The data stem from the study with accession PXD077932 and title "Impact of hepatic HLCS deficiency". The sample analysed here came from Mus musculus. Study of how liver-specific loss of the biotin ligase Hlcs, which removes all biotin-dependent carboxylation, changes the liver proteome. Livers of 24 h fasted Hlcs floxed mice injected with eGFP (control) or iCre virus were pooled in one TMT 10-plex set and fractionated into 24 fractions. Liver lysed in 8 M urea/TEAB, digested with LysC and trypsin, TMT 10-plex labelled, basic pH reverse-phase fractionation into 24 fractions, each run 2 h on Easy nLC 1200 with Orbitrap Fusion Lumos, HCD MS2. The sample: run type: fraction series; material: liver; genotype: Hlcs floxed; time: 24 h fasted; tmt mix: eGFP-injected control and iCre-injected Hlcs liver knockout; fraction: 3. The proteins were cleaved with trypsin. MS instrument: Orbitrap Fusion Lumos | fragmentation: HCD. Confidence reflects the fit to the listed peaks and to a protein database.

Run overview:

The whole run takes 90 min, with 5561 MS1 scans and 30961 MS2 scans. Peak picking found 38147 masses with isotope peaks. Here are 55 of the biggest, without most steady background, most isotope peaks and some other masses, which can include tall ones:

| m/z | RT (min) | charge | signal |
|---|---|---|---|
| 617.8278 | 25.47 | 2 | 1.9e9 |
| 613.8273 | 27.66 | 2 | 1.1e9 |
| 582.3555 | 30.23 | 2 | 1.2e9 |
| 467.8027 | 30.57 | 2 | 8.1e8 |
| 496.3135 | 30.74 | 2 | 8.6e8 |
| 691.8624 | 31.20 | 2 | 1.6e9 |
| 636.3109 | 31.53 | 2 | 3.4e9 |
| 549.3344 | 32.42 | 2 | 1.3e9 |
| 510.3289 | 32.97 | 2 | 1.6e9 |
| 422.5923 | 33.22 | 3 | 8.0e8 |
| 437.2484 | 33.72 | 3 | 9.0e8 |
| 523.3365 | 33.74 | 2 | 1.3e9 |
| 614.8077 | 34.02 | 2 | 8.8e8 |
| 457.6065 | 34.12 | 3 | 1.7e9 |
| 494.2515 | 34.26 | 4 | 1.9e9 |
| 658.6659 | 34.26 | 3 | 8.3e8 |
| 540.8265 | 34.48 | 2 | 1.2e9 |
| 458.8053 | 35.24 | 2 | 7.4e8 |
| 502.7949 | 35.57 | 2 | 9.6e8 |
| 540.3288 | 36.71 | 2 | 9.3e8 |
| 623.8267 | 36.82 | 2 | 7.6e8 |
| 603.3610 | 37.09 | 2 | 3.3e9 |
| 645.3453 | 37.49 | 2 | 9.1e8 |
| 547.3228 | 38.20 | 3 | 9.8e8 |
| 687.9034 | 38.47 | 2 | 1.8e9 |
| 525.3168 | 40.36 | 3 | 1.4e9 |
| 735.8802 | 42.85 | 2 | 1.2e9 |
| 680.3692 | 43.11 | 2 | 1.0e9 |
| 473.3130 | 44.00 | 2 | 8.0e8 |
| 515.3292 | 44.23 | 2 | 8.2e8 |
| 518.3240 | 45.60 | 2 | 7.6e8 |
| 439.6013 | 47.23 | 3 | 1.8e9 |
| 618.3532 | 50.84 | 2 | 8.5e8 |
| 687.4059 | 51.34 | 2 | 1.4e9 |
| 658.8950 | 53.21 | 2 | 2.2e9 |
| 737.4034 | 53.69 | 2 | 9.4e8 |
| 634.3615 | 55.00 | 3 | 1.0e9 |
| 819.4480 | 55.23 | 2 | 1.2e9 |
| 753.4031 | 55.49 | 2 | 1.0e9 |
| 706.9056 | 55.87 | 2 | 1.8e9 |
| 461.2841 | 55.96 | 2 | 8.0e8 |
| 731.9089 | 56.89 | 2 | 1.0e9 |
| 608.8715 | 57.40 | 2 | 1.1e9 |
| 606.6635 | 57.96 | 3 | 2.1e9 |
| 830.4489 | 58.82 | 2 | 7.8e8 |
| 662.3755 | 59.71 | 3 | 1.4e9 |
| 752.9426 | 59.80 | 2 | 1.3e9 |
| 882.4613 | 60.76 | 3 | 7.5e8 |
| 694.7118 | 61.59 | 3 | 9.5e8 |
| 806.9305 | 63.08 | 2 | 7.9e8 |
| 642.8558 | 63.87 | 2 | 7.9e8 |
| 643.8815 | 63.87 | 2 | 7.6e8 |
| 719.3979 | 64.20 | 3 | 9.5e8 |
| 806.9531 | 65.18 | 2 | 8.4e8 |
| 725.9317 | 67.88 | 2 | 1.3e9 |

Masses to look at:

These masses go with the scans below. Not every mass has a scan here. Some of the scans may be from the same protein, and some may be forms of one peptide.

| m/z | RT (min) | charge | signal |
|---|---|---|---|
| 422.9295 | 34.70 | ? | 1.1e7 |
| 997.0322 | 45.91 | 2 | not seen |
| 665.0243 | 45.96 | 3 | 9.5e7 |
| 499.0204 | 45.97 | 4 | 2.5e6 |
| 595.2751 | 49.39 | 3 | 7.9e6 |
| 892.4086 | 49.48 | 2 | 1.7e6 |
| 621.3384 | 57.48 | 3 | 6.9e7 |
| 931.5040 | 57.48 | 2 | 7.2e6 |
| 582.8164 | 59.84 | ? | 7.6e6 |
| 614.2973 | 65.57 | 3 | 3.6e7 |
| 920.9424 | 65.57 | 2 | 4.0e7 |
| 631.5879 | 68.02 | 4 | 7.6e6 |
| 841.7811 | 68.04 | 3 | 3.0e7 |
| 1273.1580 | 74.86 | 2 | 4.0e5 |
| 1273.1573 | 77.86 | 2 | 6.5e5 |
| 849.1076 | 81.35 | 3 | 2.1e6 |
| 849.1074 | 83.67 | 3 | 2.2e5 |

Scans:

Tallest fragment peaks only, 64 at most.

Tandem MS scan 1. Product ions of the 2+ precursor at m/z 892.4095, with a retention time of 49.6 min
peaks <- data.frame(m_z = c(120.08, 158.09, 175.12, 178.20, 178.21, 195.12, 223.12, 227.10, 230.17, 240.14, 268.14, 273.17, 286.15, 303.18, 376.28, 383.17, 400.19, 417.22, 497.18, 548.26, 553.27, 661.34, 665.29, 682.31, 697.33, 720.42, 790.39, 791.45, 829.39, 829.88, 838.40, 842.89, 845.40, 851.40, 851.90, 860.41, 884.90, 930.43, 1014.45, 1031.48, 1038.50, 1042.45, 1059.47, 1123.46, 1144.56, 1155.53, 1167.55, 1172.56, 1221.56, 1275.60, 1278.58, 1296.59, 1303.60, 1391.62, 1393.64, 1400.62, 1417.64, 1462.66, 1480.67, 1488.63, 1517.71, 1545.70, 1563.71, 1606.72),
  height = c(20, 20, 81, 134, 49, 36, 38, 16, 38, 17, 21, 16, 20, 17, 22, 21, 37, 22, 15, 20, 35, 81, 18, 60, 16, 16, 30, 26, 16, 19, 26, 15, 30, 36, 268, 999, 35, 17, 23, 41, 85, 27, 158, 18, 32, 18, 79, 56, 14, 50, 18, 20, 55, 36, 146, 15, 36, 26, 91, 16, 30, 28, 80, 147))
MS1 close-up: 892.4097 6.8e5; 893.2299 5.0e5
Fragment annotation: y1 = 175.12, y2 = 303.18, y3 = 417.22, y4 = 548.26, y5 = 661.34, y6 = 790.39, y8 = 1038.50, y9 = 1167.55, y10 = 1296.59, y11 = 1393.64, y11++ = 697.33, y12 = 1480.67, b9 = 1123.46, y1-NH3 = 158.09, y2-NH3 = 286.15, y3-NH3 = 400.19, y10-H2O = 1278.58, y12-H2O = 1462.66, y13-CH4SO = 1563.71, b2-CH4SO = 240.14, b5-CH4SO = 553.27, b6-CH4SO = 682.31, b7-CH4SO = 829.39, b8-CH4SO = 930.43, b9-CH4SO = 1059.47, b10-CH4SO = 1172.56, b11-CH4SO = 1303.60, b12-CH4SO = 1417.64, b13-CH4SO = 1545.70, parent-CH4SO++ = 860.41, imm F = 120.08
Top hit: RM(+15.99)SPEEFTEIMNQR
Confidence: 98%
Other candidates: n/a

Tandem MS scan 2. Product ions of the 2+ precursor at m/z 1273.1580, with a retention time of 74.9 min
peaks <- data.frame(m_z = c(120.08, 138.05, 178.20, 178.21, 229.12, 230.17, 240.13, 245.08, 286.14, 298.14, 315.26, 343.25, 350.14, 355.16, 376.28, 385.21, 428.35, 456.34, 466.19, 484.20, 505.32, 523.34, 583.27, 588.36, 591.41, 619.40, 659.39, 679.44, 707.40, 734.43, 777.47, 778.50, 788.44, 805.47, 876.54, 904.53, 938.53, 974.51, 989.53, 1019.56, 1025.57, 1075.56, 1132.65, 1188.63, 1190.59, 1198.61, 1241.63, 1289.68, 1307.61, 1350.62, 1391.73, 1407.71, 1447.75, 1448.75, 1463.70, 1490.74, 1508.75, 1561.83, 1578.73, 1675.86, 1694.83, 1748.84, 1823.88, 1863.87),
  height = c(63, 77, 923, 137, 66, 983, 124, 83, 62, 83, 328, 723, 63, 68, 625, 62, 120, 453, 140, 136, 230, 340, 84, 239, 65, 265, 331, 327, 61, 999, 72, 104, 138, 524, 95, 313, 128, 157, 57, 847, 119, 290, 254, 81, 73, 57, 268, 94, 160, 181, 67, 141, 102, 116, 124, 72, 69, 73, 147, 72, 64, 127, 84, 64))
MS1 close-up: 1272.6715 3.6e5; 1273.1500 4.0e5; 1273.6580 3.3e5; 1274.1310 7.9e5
Fragment annotation: y1 = 376.28, y2 = 523.34, y4 = 679.44, y5 = 778.50, y6 = 938.53, y7 = 1025.57, y8 = 1188.63, y9 = 1289.68, y11 = 1447.75, y13 = 1675.86, b2 = 245.08, b5-H2O = 484.20, b6-H2O = 583.27, imm F = 120.08, whole tag = 230.17, y11 M+1 = 1448.75
Top hit: EDVGTVVGIDLGTTYSC(+57.02)VGVFK(+229.16)
Confidence: 99%
Other candidates: n/a

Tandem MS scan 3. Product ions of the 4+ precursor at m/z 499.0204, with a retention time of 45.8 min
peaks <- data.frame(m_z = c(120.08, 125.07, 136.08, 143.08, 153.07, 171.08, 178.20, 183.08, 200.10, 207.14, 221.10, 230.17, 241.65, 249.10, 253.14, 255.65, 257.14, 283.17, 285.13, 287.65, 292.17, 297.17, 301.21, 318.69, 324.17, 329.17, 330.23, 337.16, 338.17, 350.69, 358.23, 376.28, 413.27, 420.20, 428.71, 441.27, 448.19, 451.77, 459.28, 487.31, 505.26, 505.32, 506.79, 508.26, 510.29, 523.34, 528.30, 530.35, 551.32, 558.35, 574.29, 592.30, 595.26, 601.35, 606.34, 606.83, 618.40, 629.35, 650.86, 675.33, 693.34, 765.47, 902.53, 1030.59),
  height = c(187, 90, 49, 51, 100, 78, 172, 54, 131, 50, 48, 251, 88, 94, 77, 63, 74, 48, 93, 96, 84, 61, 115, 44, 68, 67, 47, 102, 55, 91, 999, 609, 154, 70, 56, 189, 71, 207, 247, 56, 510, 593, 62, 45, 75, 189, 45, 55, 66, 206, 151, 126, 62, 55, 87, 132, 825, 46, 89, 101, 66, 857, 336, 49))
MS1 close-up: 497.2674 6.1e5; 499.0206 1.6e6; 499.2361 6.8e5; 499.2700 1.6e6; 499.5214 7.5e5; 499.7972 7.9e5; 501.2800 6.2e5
Fragment annotation: y1 = 376.28, y2 = 505.32, y3 = 618.40, y4 = 765.47, y5 = 902.53, y5++ = 451.77, y6 = 1030.59, y7++ = 551.32, y9++ = 650.86, b1 = 301.21, b2 = 358.23, b3 = 505.26, b4 = 592.30, b5 = 693.34, y2-H2O = 487.31, y6-H2O++ = 506.79, y8-H2O++ = 606.34, y8-NH3++ = 606.83, b3-CH4SO = 441.27, b4-CH4SO = 528.30, b4-H2O = 574.29, b5-CH4SO = 629.35, b5-H2O = 675.33, a2 = 330.23, int AQ = 200.10, int HF-CO = 257.14, int HF = 285.13, int AQH = 337.16, imm F = 120.08, whole tag = 230.17
Top hit: (+229.16)-AGM(+15.99)STAQAQHFLEK(+229.16)
Confidence: 99%
Other candidates: n/a

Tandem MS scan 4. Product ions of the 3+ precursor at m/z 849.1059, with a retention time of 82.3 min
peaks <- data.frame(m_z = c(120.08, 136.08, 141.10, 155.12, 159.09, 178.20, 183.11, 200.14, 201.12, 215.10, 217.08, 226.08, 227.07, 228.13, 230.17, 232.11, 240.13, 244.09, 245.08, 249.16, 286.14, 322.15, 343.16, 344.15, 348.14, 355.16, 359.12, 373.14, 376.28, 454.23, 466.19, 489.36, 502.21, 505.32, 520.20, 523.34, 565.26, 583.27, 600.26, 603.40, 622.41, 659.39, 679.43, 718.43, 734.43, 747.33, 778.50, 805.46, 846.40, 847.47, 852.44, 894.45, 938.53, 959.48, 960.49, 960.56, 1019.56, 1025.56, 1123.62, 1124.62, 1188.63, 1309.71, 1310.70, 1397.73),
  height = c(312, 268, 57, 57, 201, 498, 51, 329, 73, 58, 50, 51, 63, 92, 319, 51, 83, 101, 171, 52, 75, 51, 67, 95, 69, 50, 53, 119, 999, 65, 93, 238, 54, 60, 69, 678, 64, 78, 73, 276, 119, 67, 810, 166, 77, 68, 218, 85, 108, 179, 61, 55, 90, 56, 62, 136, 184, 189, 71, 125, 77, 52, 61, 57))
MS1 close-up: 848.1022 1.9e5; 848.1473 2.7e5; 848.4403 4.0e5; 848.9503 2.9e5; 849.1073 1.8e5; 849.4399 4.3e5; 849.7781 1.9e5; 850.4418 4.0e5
The same neutral mass as scan 2, at another charge, but 7 min later. Shared peaks include that scan's b2, y1, y2, y4, y5, y6, y7 and y8.
Fragment annotation: y1 = 376.28, y2 = 523.34, y3 = 622.41, y4 = 679.43, y5 = 778.50, y6 = 938.53, y7 = 1025.56, y8 = 1188.63, b2 = 245.08, b3 = 344.15, b5 = 502.21, b2-H2O = 227.07, b6-H2O = 583.27, b9-H2O = 852.44, a2 = 217.08, int TV-H2O = 183.11, int TV = 201.12, int DV = 215.10, int GID = 286.14, imm F = 120.08, imm Y = 136.08, whole tag = 230.17
Top hit: EDVGTVVGIDLGTTYSC(+57.02)VGVFK(+229.16)
Confidence: 99%
Other candidates: n/a

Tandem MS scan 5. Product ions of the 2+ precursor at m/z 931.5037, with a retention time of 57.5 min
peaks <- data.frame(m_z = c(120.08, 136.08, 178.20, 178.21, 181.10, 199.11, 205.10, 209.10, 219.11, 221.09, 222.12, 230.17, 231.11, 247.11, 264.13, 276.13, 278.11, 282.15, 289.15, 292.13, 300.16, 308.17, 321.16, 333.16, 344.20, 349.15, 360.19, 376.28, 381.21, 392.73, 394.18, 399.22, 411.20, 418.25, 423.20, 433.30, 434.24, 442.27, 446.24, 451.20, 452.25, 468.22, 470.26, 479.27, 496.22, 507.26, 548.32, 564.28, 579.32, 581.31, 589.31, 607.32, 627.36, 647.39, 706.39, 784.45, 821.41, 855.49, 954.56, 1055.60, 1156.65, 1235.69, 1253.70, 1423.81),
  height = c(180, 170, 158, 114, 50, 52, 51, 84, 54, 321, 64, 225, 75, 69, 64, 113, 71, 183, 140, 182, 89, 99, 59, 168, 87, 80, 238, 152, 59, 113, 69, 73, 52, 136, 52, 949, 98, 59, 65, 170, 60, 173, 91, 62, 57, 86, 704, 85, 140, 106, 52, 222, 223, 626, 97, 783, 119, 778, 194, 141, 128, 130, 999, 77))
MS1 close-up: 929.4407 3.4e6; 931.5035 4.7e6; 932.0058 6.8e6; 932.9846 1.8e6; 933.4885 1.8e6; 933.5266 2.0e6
Fragment annotation: y1 = 376.28, y2 = 433.30, y3 = 548.32, y4 = 647.39, y5 = 784.45, y6 = 855.49, y7 = 954.56, y8 = 1055.60, y9 = 1156.65, y10 = 1253.70, y10++ = 627.36, y12 = 1423.81, b2 = 221.09, b3 = 292.13, b5 = 496.22, y10-H2O = 1235.69, a3 = 264.13, a5 = 468.22, int PT-H2O = 181.10, int PT = 199.11, int FG = 205.10, int AH = 209.10, int AF = 219.11, int GAF = 276.13, int PTT-H2O = 282.15, int PTT = 300.16, int VAH = 308.17, int GAFG = 333.16, int PTTV = 399.22, int AHVD = 423.20, int PTTVA = 470.26, int PTTVAH = 607.32, imm F = 120.08, imm Y = 136.08, whole tag = 230.17
Top hit: YGAFGLPTTVAHVDGK(+229.16)
Confidence: 99%
Other candidates: n/a

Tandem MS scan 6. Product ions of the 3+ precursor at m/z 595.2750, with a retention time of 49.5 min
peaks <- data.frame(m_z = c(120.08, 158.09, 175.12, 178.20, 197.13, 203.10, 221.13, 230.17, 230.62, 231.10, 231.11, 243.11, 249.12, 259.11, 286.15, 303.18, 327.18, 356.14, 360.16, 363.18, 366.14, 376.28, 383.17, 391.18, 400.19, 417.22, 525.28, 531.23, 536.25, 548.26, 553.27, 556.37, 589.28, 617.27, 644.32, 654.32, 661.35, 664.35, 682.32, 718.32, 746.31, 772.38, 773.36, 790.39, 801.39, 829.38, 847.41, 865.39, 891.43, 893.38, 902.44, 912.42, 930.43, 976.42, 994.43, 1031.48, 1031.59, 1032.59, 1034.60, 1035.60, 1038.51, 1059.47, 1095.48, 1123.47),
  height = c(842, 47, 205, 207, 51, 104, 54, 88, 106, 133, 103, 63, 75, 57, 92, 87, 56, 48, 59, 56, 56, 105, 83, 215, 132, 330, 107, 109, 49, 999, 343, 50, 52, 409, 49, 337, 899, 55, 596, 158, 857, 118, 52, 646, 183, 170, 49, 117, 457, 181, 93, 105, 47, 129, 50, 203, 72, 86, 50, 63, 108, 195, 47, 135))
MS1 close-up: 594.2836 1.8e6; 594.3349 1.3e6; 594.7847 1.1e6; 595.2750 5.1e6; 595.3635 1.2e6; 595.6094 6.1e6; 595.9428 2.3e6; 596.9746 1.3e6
The same neutral mass as scan 1, in a different charge state and at about the same time. Recurring here: scan 1's b9, y1, y2, y3, y4, y5, y6 and y8.
Fragment annotation: y1 = 175.12, y2 = 303.18, y3 = 417.22, y4 = 548.26, y5 = 661.35, y6 = 790.39, y7 = 891.43, y8 = 1038.51, b3 = 391.18, b5 = 617.27, b6 = 746.31, b7 = 893.38, b8 = 994.43, b9 = 1123.47, y1-NH3 = 158.09, y2-NH3 = 286.15, y3-NH3 = 400.19, y4-NH3 = 531.23, y5-NH3 = 644.32, y6-H2O = 772.38, y6-NH3 = 773.36, b3-CH4SO = 327.18, b5-CH4SO = 553.27, b6-CH4SO = 682.32, b7-CH4SO = 829.38, b8-CH4SO = 930.43, b8-H2O = 976.42, b9-CH4SO = 1059.47, a3 = 363.18, a6 = 718.32, a7 = 865.39, a9 = 1095.48, parent-H2O+++ = 589.28, int TE-CO = 203.10, int FT-CO = 221.13, int TE = 231.10, int FT-H2O = 231.11, int NQ = 243.11, int FT = 249.12, int PEE = 356.14, imm F = 120.08
Top hit: RM(+15.99)SPEEFTEIMNQR
Confidence: 99%
Other candidates: n/a

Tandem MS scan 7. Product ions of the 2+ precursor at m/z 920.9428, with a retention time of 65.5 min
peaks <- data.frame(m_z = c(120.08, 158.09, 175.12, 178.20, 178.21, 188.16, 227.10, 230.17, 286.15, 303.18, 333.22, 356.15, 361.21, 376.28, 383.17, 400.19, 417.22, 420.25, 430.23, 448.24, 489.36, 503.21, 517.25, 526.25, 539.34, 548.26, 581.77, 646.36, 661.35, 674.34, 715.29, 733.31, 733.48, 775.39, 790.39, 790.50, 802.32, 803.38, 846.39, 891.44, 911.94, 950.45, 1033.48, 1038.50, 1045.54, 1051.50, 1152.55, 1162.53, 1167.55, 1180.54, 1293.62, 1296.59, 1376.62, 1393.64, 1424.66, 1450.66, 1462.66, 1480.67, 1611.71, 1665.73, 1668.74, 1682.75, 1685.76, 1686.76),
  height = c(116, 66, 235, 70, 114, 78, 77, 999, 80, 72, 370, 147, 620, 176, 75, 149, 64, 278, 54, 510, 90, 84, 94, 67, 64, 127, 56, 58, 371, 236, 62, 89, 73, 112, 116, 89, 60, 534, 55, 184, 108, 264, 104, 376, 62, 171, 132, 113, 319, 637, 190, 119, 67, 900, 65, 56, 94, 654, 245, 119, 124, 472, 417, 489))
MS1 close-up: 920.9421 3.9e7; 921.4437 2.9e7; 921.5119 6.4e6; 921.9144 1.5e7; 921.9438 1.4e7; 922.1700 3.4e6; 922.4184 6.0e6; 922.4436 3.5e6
Relative to scan 1, the neutral mass is about 57.07 Da heavier. The peaks in common include scan 1's y4, y5, y6, y8, y9, y10, y11 and y12. Moved by the same mass: that scan's b9 to 1180.54 (b8 here).
Fragment annotation: y1 = 175.12, y2 = 303.18, y3 = 417.22, y4 = 548.26, y5 = 661.35, y6 = 790.39, y7 = 891.44, y8 = 1038.50, y9 = 1167.55, y10 = 1296.59, y11 = 1393.64, y12 = 1480.67, b1 = 361.21, b2 = 448.24, b4 = 674.34, b5 = 803.38, b6 = 950.45, b7 = 1051.50, b8 = 1180.54, b9 = 1293.62, b10 = 1424.66, y1-NH3 = 158.09, y2-NH3 = 286.15, y3-NH3 = 400.19, y11-NH3 = 1376.62, y12-H2O = 1462.66, b2-H2O = 430.23, b7-H2O = 1033.48, b8-H2O = 1162.53, a1 = 333.22, a2 = 420.25, a5 = 775.39, a8 = 1152.55, parent-H2O++ = 911.94, int PE = 227.10, int PEE = 356.15, int PEEF = 503.21, int PEEFTE = 733.31, imm F = 120.08, whole tag = 230.17
Top hit: (+229.16)-MSPEEFTEIMNQR
Confidence: 99%
Other candidates: n/a

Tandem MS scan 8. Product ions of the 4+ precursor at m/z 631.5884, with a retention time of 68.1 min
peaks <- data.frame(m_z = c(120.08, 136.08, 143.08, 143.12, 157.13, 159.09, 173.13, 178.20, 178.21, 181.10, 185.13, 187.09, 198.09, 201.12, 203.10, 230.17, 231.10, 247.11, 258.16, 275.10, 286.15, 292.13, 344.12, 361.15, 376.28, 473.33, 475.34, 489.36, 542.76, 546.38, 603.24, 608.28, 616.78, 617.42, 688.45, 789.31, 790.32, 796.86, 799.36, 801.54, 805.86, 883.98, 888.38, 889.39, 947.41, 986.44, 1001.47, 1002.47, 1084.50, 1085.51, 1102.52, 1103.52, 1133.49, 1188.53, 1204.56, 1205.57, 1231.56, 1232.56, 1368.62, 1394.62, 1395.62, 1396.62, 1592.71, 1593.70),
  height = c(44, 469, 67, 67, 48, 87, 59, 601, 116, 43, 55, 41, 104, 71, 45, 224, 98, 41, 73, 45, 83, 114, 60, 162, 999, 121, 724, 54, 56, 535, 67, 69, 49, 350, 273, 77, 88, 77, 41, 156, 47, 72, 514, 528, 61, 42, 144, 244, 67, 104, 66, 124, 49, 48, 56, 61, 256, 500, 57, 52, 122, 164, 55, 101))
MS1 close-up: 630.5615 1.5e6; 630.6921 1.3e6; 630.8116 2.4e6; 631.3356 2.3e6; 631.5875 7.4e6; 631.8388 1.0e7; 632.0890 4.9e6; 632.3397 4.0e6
Fragment annotation: y1 = 376.28, y2 = 475.34, y3 = 546.38, y4 = 617.42, y5 = 688.45, y6 = 801.54, b2 = 286.15, b7 = 888.38, b8 = 1001.47, b9 = 1102.52, b10 = 1231.56, b11 = 1394.62, b9-H2O = 1084.50, b9-H2O++ = 542.76, a2 = 258.16, int AA = 143.08, int LA-CO = 157.13, int SI-CO = 173.13, int LA = 185.13, int SI = 201.12, int TE-CO = 203.10, int TE = 231.10, int YQ = 292.13, imm Y = 136.08, imm W = 159.09, whole tag = 230.17, b7 M+1 = 889.39
Top hit: VWSRDEDITEYQSILAAAVK(+229.16)
Confidence: 99%
Other candidates: n/a

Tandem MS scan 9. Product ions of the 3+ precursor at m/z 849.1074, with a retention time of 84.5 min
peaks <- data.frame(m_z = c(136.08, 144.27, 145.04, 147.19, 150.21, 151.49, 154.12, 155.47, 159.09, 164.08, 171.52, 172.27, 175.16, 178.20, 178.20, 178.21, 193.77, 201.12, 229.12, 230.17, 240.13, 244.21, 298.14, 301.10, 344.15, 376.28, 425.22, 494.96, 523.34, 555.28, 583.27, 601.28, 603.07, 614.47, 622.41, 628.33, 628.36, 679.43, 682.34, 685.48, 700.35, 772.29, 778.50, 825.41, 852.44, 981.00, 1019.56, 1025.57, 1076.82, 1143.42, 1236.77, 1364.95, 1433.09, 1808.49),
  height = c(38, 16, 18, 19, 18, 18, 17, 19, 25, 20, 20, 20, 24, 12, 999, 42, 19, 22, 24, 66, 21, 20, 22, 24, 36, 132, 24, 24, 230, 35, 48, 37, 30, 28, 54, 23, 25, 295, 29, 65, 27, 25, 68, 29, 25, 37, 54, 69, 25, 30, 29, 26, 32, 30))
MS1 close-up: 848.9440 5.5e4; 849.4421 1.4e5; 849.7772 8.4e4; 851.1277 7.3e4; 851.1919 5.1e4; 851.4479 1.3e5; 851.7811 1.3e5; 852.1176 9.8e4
Same neutral mass as scan 2, in a different charge state, but 10 min later. Shared peaks include that scan's y1, y2, y4, y5 and y7.
Fragment annotation: y1 = 376.28, y2 = 523.34, y3 = 622.41, y4 = 679.43, y5 = 778.50, y7 = 1025.57, b3 = 344.15, b6 = 601.28, b7 = 700.35, b6-H2O = 583.27, b7-H2O = 682.34, b9-H2O = 852.44, imm Y = 136.08, whole tag = 230.17
Top hit: EDVGTVVGIDLGTTYSC(+57.02)VGVFK(+229.16)
Confidence: 90%
Other candidates: n/a

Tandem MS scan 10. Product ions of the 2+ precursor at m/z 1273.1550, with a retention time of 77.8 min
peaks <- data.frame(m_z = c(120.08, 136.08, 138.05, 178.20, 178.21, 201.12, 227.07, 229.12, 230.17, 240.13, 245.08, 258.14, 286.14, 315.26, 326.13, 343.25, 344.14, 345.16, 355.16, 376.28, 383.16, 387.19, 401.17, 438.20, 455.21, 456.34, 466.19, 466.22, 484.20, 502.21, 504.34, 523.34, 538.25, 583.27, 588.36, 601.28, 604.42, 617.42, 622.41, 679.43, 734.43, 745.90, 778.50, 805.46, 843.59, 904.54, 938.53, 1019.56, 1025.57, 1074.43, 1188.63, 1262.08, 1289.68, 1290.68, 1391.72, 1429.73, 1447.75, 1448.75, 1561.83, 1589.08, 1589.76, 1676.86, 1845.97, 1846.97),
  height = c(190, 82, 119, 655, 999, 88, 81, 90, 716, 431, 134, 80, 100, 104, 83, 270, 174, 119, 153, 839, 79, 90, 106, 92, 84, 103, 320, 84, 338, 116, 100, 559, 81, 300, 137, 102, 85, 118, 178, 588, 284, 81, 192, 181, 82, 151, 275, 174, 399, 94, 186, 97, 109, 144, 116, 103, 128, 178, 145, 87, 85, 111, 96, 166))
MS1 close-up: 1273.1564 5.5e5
Same neutral mass as scan 4, in a different charge state, but 5 min earlier. Recurring here: scan 4's y1, y2, y3, y4, y5, y6, y7 and y8.
Fragment annotation: y1 = 376.28, y2 = 523.34, y3 = 622.41, y4 = 679.43, y5 = 778.50, y6 = 938.53, y7 = 1025.57, y8 = 1188.63, y9 = 1289.68, y11 = 1447.75, y15 = 1845.97, b2 = 245.08, b3 = 344.14, b4 = 401.17, b5 = 502.21, b6 = 601.28, y11-H2O = 1429.73, b2-H2O = 227.07, b3-H2O = 326.13, b4-H2O = 383.16, b5-H2O = 484.20, b6-H2O = 583.27, int TV = 201.12, int ID = 229.12, int VGT-H2O = 240.13, int VGT = 258.14, int GID = 286.14, int DLGT = 387.19, imm F = 120.08, imm Y = 136.08, whole tag = 230.17, y9 M+1 = 1290.68, y11 M+1 = 1448.75, y15 M+1 = 1846.97
Top hit: EDVGTVVGIDLGTTYSC(+57.02)VGVFK(+229.16)
Confidence: 99%
Other candidates: n/a

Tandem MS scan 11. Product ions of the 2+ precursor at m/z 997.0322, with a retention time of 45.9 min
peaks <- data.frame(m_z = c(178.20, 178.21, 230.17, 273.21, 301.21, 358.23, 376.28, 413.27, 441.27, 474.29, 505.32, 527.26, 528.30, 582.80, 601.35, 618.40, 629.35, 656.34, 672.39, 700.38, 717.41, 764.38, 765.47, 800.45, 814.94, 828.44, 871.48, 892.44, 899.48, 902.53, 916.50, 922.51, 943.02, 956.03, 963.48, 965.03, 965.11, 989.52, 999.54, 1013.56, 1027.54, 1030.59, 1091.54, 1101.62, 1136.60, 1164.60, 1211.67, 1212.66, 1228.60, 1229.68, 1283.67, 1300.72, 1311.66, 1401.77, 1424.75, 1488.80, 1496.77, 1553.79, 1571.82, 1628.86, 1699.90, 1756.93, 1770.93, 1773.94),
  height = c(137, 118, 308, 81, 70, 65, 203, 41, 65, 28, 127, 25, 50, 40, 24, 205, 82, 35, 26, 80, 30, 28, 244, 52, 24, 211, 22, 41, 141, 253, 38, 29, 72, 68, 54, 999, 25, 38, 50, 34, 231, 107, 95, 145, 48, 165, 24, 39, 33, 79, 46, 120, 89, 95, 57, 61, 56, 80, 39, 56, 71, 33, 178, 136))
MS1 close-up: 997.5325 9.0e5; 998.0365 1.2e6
The same neutral mass as scan 3, at another charge and at about the same time. Recurring here: that scan's b1, b2, y1, y2, y3, y4, y5 and y6.
Fragment annotation: y1 = 376.28, y2 = 505.32, y3 = 618.40, y4 = 765.47, y5 = 902.53, y6 = 1030.59, y7 = 1101.62, y8 = 1229.68, y9 = 1300.72, y10 = 1401.77, y11 = 1488.80, b1 = 301.21, b2 = 358.23, b6 = 764.38, b7 = 892.44, b8 = 963.48, b9 = 1091.54, b10 = 1228.60, y6-NH3 = 1013.56, y8-H2O = 1211.67, y8-NH3 = 1212.66, y13-CH4SO = 1628.86, b3-CH4SO = 441.27, b4-CH4SO = 528.30, b5-CH4SO = 629.35, b6-CH4SO = 700.38, b7-CH4SO = 828.44, b8-CH4SO = 899.48, b9-CH4SO = 1027.54, b10-CH4SO = 1164.60, b11-CH4SO = 1311.66, b12-CH4SO = 1424.75, b13-CH4SO = 1553.79, a1 = 273.21, parent-CH4SO++ = 965.03, int HFLE = 527.26, whole tag = 230.17
Top hit: (+229.16)-AGM(+15.99)STAQAQHFLEK(+229.16)
Confidence: 99%
Other candidates: n/a

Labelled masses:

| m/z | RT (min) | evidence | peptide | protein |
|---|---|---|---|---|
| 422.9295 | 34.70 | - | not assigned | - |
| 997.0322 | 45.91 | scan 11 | (+229.16)-AGM(+15.99)STAQAQHFLEK(+229.16) | Gstk1 |
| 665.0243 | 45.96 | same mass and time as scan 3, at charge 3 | (+229.16)-AGM(+15.99)STAQAQHFLEK(+229.16) | Gstk1 |
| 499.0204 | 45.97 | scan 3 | (+229.16)-AGM(+15.99)STAQAQHFLEK(+229.16) | Gstk1 |
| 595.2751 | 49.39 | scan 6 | RM(+15.99)SPEEFTEIMNQR | Hmgcs2 |
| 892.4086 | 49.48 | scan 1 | RM(+15.99)SPEEFTEIMNQR | Hmgcs2 |
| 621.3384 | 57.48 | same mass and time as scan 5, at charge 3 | YGAFGLPTTVAHVDGK(+229.16) | Gstk1 |
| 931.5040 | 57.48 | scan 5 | YGAFGLPTTVAHVDGK(+229.16) | Gstk1 |
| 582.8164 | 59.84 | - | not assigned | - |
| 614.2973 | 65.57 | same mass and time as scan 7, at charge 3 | (+229.16)-MSPEEFTEIMNQR | Hmgcs2 |
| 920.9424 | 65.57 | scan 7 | (+229.16)-MSPEEFTEIMNQR | Hmgcs2 |
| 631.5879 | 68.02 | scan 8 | VWSRDEDITEYQSILAAAVK(+229.16) | Gstk1 |
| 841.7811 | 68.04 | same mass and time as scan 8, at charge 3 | VWSRDEDITEYQSILAAAVK(+229.16) | Gstk1 |
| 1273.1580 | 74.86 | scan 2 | EDVGTVVGIDLGTTYSC(+57.02)VGVFK(+229.16) | Hspa5 |
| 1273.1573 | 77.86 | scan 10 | EDVGTVVGIDLGTTYSC(+57.02)VGVFK(+229.16) | Hspa5 |
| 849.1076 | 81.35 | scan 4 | EDVGTVVGIDLGTTYSC(+57.02)VGVFK(+229.16) | Hspa5 |
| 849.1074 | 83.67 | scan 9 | EDVGTVVGIDLGTTYSC(+57.02)VGVFK(+229.16) | Hspa5 |

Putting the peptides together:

- Scans 1, 6 and 7: 2 peptides of Hydroxymethylglutaryl-CoA synthase, mitochondrial (Hmgcs2, P54869). These scans cover residues 454-467 of its 508 residues.
- Scans 3, 5, 8 and 11: 3 peptides of Glutathione S-transferase kappa 1 (Gstk1, Q9DCM2). These scans cover residues 125-158 and 178-193 of its 226 residues.